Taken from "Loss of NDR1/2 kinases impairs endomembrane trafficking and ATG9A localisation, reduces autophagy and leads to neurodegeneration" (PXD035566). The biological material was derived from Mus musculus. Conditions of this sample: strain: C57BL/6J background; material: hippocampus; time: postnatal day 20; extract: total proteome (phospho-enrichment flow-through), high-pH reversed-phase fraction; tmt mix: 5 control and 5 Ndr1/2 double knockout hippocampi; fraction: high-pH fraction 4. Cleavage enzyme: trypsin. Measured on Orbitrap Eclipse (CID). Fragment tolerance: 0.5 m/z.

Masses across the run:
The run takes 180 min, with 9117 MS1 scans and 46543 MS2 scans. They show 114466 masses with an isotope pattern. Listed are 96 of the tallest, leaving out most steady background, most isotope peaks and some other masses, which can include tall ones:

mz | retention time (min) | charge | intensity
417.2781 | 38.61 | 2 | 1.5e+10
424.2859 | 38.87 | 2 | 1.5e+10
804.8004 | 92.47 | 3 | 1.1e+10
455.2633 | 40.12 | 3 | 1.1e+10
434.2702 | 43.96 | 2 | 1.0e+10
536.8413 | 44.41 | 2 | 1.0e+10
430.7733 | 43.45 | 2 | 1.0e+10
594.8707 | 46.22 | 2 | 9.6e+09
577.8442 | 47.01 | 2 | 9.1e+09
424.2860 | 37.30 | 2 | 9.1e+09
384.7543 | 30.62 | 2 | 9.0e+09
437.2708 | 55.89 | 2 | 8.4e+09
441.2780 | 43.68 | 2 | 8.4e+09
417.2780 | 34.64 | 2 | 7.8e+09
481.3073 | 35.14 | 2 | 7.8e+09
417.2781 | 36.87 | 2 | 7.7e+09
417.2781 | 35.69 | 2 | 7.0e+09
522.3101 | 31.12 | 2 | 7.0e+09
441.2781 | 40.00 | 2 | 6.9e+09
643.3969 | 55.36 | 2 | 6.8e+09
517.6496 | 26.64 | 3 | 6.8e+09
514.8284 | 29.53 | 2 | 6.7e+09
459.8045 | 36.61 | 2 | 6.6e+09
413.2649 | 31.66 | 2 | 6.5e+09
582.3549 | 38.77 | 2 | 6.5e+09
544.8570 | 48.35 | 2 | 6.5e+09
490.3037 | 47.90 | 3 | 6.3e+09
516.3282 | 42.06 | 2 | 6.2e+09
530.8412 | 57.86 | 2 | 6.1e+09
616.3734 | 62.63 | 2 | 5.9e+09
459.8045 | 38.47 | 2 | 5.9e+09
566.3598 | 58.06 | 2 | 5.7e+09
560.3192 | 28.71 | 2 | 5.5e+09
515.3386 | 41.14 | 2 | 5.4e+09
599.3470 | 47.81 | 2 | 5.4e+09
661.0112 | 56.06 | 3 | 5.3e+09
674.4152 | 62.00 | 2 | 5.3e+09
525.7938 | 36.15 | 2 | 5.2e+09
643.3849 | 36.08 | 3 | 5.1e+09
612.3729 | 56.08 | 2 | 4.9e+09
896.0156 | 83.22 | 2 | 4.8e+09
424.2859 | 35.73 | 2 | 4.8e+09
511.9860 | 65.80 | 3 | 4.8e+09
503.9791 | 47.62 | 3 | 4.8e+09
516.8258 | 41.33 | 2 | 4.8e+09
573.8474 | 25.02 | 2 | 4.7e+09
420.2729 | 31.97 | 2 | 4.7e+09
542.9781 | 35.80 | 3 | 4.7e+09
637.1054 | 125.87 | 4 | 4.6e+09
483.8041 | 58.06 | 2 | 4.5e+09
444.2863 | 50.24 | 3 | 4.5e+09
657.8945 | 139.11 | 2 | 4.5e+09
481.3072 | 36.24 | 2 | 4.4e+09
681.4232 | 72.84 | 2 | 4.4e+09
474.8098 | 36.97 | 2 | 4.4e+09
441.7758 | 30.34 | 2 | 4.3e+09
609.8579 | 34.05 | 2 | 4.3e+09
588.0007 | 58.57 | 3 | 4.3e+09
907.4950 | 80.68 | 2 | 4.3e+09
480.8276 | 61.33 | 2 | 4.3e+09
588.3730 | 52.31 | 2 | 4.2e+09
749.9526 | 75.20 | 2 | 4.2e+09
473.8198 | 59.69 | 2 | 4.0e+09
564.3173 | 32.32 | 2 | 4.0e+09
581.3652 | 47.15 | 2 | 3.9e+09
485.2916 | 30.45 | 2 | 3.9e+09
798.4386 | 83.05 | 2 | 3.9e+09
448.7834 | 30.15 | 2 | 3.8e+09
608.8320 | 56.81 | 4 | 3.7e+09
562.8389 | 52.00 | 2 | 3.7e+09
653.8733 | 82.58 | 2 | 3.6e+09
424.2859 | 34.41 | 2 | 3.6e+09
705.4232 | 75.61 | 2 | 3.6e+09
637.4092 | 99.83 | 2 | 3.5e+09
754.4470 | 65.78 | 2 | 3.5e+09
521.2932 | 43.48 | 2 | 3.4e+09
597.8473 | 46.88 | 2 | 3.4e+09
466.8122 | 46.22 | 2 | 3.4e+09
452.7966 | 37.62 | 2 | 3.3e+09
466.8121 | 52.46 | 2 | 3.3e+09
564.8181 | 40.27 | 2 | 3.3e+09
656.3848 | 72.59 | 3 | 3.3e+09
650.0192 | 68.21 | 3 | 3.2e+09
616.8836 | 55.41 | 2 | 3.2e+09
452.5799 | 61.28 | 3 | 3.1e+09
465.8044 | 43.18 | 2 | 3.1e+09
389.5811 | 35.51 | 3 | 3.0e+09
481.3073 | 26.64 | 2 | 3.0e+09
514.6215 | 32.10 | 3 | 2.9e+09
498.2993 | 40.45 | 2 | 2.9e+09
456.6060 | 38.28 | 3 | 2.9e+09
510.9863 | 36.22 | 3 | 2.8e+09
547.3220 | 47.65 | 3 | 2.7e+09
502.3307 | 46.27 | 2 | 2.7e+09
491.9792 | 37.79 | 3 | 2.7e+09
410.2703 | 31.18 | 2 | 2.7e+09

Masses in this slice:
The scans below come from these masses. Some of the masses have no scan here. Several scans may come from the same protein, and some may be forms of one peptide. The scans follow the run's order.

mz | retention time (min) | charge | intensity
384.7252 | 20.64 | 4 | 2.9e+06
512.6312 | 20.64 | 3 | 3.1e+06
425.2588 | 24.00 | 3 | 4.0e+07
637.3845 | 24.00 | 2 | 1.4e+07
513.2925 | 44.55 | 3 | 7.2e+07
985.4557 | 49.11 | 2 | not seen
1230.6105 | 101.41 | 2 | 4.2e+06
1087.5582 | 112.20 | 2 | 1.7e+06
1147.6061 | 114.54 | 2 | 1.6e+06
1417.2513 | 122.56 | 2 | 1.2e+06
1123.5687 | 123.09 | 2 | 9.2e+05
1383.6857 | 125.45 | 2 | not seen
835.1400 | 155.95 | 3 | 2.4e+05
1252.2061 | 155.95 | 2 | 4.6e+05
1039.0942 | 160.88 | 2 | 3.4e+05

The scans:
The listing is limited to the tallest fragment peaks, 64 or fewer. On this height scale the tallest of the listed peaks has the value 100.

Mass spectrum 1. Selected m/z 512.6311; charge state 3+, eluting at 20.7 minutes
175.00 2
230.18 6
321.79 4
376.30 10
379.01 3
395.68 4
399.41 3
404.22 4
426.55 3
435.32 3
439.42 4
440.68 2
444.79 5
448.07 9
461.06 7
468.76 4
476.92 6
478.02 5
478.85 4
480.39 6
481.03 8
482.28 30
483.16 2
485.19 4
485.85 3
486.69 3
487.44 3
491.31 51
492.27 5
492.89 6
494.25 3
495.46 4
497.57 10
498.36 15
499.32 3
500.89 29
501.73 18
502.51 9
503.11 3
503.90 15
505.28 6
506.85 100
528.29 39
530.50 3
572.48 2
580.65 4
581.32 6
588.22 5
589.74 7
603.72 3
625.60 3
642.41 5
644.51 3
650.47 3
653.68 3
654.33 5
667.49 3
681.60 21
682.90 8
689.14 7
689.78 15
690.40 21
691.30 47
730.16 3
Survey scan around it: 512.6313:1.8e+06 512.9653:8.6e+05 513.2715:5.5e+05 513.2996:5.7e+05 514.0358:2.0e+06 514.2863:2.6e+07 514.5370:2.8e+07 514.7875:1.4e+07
First choice: [TMT6plex]-GRSHLNHEK[TMT6plex]
Reliability: very high
Explained peaks: y1 = 376.30 | y2 = 505.28 | y3 = 642.41 | y6++ = 503.90 | b4 = 667.49 | b6++ = 448.07 | p-H2O+++ = 506.85

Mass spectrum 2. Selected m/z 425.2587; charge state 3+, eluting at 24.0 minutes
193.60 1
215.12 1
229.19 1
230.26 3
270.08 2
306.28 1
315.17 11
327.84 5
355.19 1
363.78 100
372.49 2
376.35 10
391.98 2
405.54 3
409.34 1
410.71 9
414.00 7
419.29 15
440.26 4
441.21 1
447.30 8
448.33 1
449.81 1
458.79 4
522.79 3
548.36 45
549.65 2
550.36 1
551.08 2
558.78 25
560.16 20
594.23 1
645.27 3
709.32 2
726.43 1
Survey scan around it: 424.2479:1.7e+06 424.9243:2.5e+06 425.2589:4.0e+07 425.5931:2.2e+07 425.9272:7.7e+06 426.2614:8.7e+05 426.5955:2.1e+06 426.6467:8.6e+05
First choice: [TMT6plex]-RAPGDTAK[TMT6plex]
Reliability: very high
Explained peaks: y1 = 376.35 | y2 = 447.30 | y3 = 548.36 | b5++ = 363.78 | b2-NH3 = 440.26 | b5-NH3 = 709.32 | p-H2O+++ = 419.29 | b2-NH3 isotope = 441.21 | y2 isotope = 448.33

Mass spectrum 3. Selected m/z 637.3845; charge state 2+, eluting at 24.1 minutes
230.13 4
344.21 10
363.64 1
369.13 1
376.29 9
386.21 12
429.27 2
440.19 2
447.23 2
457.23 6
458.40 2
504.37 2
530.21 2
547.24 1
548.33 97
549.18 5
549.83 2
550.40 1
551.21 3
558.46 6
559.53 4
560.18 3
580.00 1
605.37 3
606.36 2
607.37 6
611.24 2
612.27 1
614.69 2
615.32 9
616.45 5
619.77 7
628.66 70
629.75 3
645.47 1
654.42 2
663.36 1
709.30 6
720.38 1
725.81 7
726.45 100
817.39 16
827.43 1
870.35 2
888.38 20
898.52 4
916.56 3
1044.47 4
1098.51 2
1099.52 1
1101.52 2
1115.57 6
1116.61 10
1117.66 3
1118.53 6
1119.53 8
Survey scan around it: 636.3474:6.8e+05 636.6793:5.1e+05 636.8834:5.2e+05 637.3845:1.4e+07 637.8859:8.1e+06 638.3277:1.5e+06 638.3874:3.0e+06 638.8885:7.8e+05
First choice: [TMT6plex]-RAPGDTAK[TMT6plex]
Reliability: very high
Explained peaks: y1 = 376.29 | y3 = 548.33 | y6 = 817.39 | y7 = 888.38 | b1 = 386.21 | b2 = 457.23 | b5 = 726.45 | b7 = 898.52 | b5-NH3 = 709.30 | p-H2O++ = 628.66 | b2 isotope = 458.40 | y3 isotope = 549.18

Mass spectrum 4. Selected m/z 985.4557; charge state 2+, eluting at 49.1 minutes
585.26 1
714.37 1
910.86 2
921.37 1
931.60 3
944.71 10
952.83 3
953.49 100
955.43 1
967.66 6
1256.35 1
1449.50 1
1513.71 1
First choice: [TMT6plex]-NIQETC[Carbamidomethyl]M[Oxidation]SQTGWNR
Reliability: low
Explained peaks: b3 = 585.26 | b4 = 714.37

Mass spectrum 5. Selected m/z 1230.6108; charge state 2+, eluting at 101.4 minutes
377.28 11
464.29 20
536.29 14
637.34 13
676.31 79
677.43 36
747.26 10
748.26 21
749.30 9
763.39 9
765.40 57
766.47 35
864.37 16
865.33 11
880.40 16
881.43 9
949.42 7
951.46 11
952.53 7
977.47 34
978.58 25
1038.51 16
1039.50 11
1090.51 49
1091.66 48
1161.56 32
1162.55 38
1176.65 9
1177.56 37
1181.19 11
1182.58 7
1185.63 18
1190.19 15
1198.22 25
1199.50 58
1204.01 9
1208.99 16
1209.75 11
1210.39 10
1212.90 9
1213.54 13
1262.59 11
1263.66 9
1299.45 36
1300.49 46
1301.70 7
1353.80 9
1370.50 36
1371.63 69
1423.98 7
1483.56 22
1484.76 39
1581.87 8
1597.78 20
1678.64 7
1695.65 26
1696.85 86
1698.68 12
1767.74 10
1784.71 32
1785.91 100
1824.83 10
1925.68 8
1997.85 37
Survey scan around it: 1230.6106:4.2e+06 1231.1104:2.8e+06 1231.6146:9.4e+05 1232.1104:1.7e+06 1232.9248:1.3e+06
First choice: [TMT6plex]-FSPDSTLLATC[Carbamidomethyl]SADQTC[Carbamidomethyl]K[TMT6plex]
Reliability: very high
Explained peaks: y2 = 536.29 | y3 = 637.34 | y4 = 765.40 | y5 = 880.40 | y6 = 951.46 | y7 = 1038.51 | y9 = 1299.45 | y10 = 1370.50 | y11 = 1483.56 | y14 = 1784.71 | b1 = 377.28 | b2 = 464.29 | b4 = 676.31 | b5 = 763.39 | b6 = 864.37 | b7 = 977.47 | b8 = 1090.51 | b9 = 1161.56 | b10 = 1262.59 | b14 = 1695.65 | y4-H2O = 747.26 | y4-NH3 = 748.26 | y14-NH3 = 1767.74 | b14-NH3 = 1678.64 | a7 = 949.42 | b4 isotope = 677.43 | y4-NH3 isotope = 749.30 | y4 isotope = 766.47 | b6 isotope = 865.33 | y5 isotope = 881.43 | y6 isotope = 952.53 | b7 isotope = 978.58 | y7 isotope = 1039.50 | b10 isotope = 1263.66

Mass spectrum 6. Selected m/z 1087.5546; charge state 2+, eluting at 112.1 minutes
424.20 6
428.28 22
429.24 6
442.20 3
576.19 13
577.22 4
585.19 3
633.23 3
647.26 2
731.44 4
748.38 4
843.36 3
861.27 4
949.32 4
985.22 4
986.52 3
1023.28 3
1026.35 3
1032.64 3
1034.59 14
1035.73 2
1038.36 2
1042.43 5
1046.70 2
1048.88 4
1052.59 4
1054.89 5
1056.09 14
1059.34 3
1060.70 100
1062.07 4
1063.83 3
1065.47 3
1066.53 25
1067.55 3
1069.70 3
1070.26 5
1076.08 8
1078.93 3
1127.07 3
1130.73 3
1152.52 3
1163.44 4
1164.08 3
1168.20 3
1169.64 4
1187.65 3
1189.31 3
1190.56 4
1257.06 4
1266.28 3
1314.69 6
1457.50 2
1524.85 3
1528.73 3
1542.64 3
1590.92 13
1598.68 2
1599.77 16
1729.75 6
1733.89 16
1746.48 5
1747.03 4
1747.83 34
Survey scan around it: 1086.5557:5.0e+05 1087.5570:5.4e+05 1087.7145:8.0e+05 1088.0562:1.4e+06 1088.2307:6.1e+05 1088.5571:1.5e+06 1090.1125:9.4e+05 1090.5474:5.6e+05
First choice: [TMT6plex]-C[Carbamidomethyl]ADATLSQITNNIDPVGR
Reliability: moderate
Explained peaks: y4 = 428.28 | y9 = 985.22 | y15 = 1598.68 | b3 = 576.19 | b4 = 647.26 | b6 = 861.27 | b9 = 1189.31 | b14 = 1746.48 | b6-H2O = 843.36 | b8-NH3 = 1059.34 | b14-NH3 = 1729.75 | y4 isotope = 429.24 | b3 isotope = 577.22

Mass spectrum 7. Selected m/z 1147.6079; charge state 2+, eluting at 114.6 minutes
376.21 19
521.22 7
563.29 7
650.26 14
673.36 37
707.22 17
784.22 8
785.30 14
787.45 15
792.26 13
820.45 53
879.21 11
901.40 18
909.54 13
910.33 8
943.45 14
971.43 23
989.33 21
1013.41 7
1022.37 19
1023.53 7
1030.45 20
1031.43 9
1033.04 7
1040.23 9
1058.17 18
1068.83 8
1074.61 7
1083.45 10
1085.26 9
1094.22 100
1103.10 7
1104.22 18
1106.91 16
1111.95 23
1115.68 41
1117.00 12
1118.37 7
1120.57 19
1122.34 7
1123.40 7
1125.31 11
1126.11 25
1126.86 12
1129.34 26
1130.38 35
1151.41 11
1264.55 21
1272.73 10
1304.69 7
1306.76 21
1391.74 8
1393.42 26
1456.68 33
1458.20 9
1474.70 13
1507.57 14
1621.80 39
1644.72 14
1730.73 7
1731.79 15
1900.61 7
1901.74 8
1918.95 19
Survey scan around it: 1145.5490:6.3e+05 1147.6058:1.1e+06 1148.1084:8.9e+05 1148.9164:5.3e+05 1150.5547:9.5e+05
First choice: [TMT6plex]-GFSEGLW[Oxidation]EIENNPTVK[TMT6plex]
Reliability: high
Explained peaks: y1 = 376.21 | y4 = 673.36 | y5 = 787.45 | y6 = 901.40 | y7 = 1030.45 | y9 = 1272.73 | y10 = 1474.70 | y12 = 1644.72 | b3 = 521.22 | b4 = 650.26 | b5 = 707.22 | b6 = 820.45 | b7 = 1022.37 | b8 = 1151.41 | b9 = 1264.55 | b10 = 1393.42 | b11 = 1507.57 | b12 = 1621.80 | b15 = 1918.95 | y7-NH3 = 1013.41 | y8-H2O++ = 563.29 | y11-H2O++ = 785.30 | a6 = 792.26 | a8 = 1123.40 | b7 isotope = 1023.53 | y7 isotope = 1031.43

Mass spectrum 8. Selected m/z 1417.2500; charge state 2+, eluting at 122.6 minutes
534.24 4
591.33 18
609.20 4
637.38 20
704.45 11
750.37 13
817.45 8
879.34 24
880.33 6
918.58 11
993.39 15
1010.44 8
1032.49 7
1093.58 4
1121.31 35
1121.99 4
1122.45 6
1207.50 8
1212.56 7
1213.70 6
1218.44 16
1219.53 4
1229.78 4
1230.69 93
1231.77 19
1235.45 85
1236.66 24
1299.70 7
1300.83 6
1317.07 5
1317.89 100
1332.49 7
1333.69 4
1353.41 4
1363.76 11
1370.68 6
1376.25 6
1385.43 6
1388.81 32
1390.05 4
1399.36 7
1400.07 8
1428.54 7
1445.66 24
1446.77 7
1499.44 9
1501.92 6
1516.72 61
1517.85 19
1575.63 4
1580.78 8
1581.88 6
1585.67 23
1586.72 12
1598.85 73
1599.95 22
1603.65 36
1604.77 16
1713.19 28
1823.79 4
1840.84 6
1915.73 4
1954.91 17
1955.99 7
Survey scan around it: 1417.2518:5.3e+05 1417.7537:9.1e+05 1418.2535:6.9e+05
First choice: [TMT6plex]-DYEIENQNPLASPTNTLLGSAK[TMT6plex]
Reliability: very high
Explained peaks: y3 = 534.24 | y4 = 591.33 | y5 = 704.45 | y6 = 817.45 | y7 = 918.58 | y8 = 1032.49 | y10 = 1230.69 | y11 = 1317.89 | y12 = 1388.81 | y13 = 1501.92 | y14 = 1598.85 | y15 = 1713.19 | y16 = 1840.84 | y17 = 1954.91 | b3 = 637.38 | b4 = 750.37 | b5 = 879.34 | b6 = 993.39 | b7 = 1121.31 | b8 = 1235.45 | b9 = 1332.49 | b10 = 1445.66 | b11 = 1516.72 | b12 = 1603.65 | b15 = 1915.73 | y10-H2O = 1212.56 | y11-H2O = 1299.70 | y12-H2O = 1370.68 | y14-H2O = 1580.78 | b8-NH3 = 1218.44 | b10-NH3 = 1428.54 | b12-H2O = 1585.67 | a3 = 609.20 | a7 = 1093.58 | a8 = 1207.50 | b5 isotope = 880.33 | b8-NH3 isotope = 1219.53 | y10 isotope = 1231.77 | b10 isotope = 1446.77 | b11 isotope = 1517.85 | y14 isotope = 1599.95 | b12 isotope = 1604.77 | y17 isotope = 1955.99

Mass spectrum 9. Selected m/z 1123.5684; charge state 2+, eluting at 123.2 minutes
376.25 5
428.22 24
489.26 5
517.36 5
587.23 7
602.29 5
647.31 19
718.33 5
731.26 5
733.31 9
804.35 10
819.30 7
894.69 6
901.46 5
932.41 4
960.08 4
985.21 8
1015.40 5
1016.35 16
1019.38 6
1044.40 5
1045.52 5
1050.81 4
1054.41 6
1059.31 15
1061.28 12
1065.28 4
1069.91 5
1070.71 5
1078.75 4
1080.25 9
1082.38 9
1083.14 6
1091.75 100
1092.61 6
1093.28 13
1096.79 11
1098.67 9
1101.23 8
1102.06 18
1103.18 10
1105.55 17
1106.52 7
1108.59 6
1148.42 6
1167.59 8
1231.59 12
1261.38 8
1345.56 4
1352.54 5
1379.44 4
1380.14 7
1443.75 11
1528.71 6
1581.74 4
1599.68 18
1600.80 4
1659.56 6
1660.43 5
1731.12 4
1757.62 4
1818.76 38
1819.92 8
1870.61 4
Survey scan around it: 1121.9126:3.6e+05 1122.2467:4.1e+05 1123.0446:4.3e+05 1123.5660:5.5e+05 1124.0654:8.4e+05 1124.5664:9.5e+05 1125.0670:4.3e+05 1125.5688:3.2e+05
First choice: [TMT6plex]-AC[Carbamidomethyl]ADATLSQ[Deamidated]ITNNIDPVGR
Reliability: high
Explained peaks: y4 = 428.22 | y9 = 985.21 | y10 = 1098.67 | y14 = 1528.71 | y15 = 1599.68 | b4 = 647.31 | b5 = 718.33 | b6 = 819.30 | b7 = 932.41 | b8 = 1019.38 | b9 = 1148.42 | b10 = 1261.38 | b15 = 1818.76 | y15-H2O = 1581.74 | b11-NH3 = 1345.56 | y15 isotope = 1600.80 | b15 isotope = 1819.92

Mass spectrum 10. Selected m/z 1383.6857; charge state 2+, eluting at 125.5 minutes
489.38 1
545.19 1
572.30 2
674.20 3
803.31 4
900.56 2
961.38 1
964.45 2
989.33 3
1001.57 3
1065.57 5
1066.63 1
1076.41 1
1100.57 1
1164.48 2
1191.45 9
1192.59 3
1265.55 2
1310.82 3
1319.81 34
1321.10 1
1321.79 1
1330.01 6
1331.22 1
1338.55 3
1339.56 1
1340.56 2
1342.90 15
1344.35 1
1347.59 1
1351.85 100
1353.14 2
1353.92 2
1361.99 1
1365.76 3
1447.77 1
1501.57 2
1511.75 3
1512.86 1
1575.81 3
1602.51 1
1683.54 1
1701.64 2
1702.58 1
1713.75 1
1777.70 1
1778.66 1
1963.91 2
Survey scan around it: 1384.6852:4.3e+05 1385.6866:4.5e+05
First choice: [TMT6plex]-SEVEEWSDM[Oxidation]YTVTSQLM[Oxidation]LK[TMT6plex]
Reliability: very high
Explained peaks: y6 = 964.45 | y7 = 1065.57 | y9 = 1265.55 | y11 = 1575.81 | y14 = 1963.91 | b3 = 545.19 | b4 = 674.20 | b5 = 803.31 | b6 = 989.33 | b7 = 1076.41 | b8 = 1191.45 | b9 = 1338.55 | b10 = 1501.57 | b12 = 1701.64 | y7 isotope = 1066.63 | b8 isotope = 1192.59 | b9 isotope = 1339.56 | b12 isotope = 1702.58

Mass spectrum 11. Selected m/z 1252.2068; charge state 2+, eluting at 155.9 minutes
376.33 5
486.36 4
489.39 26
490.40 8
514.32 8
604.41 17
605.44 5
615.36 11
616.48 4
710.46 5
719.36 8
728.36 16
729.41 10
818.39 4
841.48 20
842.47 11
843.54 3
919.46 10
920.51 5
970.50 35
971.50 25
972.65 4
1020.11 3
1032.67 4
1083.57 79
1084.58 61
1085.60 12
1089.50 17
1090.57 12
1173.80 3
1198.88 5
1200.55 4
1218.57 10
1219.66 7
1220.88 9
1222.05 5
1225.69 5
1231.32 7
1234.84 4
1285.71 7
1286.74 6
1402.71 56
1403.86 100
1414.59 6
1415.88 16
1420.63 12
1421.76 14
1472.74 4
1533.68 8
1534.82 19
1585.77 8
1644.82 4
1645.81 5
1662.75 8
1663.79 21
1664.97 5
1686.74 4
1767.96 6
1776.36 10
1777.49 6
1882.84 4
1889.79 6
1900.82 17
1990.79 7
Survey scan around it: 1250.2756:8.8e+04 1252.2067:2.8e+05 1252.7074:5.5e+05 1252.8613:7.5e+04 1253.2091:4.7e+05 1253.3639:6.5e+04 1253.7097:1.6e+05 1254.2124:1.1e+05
First choice: [TMT6plex]-NGLTLIELW[Oxidation]EGLTVDDIK[TMT6plex]
Reliability: high
Explained peaks: y1 = 376.33 | y2 = 489.39 | y3 = 604.41 | y4 = 719.36 | y5 = 818.39 | y6 = 919.46 | y7 = 1032.67 | y8 = 1089.50 | y9 = 1218.57 | y10 = 1420.63 | y11 = 1533.68 | y12 = 1662.75 | b3 = 514.32 | b4 = 615.36 | b5 = 728.36 | b6 = 841.48 | b7 = 970.50 | b8 = 1083.57 | b9 = 1285.71 | b10 = 1414.59 | y9-H2O = 1200.55 | y10-H2O = 1402.71 | y12-H2O = 1644.82 | y12-NH3 = 1645.81 | b5-H2O = 710.46 | b14-NH3 = 1767.96 | b15-NH3 = 1882.84 | a3 = 486.36 | y2 isotope = 490.40 | y3 isotope = 605.44 | b4 isotope = 616.48 | b5 isotope = 729.41 | b6 isotope = 842.47 | y6 isotope = 920.51 | b7 isotope = 971.50 | b8 isotope = 1084.58 | y8 isotope = 1090.57 | y9 isotope = 1219.66 | b9 isotope = 1286.74

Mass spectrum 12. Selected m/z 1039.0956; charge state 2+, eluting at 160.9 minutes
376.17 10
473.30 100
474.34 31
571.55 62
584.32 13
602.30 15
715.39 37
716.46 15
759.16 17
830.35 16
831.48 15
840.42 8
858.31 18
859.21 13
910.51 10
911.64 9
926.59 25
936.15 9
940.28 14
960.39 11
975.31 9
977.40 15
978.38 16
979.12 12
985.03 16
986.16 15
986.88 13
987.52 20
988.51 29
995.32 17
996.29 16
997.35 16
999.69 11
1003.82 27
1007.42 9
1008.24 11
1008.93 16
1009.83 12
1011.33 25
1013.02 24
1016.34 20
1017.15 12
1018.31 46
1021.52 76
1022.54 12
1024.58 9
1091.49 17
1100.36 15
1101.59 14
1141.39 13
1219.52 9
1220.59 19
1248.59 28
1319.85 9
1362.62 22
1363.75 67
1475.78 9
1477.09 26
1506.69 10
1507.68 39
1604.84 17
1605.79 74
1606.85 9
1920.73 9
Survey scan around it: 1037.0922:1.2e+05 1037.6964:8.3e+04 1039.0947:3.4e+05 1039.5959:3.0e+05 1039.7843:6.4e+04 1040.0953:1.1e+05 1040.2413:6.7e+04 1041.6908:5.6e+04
First choice: [TMT6plex]-LLDSTVELFDIEPK[TMT6plex]
Reliability: very high
Explained peaks: y1 = 376.17 | y2 = 473.30 | y3 = 602.30 | y4 = 715.39 | y5 = 830.35 | y6 = 977.40 | y8 = 1219.52 | y11 = 1506.69 | b7 = 987.52 | b10 = 1362.62 | b11 = 1475.78 | b12 = 1604.84 | y3-H2O = 584.32 | y6-NH3 = 960.39 | b6-H2O = 840.42 | y2 isotope = 474.34 | y4 isotope = 716.46

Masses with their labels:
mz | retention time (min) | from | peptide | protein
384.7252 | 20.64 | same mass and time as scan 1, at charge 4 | [TMT6plex]-GRSHLNHEK[TMT6plex] | Me3
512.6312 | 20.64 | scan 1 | [TMT6plex]-GRSHLNHEK[TMT6plex] | Me3
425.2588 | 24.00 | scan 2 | [TMT6plex]-RAPGDTAK[TMT6plex] | Pex19
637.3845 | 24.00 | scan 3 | [TMT6plex]-RAPGDTAK[TMT6plex] | Pex19
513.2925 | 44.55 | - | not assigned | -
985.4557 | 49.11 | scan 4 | [TMT6plex]-NIQETC[Carbamidomethyl]M[Oxidation]SQTGWNR (uncertain) | G6pdx, if the peptide is right
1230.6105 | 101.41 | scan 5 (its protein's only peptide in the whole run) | [TMT6plex]-FSPDSTLLATC[Carbamidomethyl]SADQTC[Carbamidomethyl]K[TMT6plex] | Mlst8 (rests on one peptide)
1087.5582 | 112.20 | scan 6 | [TMT6plex]-C[Carbamidomethyl]ADATLSQITNNIDPVGR (uncertain) | Gnb1, if the peptide is right
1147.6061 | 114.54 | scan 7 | [TMT6plex]-GFSEGLW[Oxidation]EIENNPTVK[TMT6plex] | Hdgf
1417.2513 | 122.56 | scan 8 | [TMT6plex]-DYEIENQNPLASPTNTLLGSAK[TMT6plex] | Nufip2
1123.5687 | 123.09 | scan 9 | [TMT6plex]-AC[Carbamidomethyl]ADATLSQ[Deamidated]ITNNIDPVGR | Gnb1
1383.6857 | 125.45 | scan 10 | [TMT6plex]-SEVEEWSDM[Oxidation]YTVTSQLM[Oxidation]LK[TMT6plex] | Cadm1
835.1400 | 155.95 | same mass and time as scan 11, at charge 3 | [TMT6plex]-NGLTLIELW[Oxidation]EGLTVDDIK[TMT6plex] | Oxct1
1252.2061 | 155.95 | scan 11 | [TMT6plex]-NGLTLIELW[Oxidation]EGLTVDDIK[TMT6plex] | Oxct1
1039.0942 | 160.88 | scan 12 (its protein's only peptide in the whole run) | [TMT6plex]-LLDSTVELFDIEPK[TMT6plex] | Farp2 (rests on one peptide)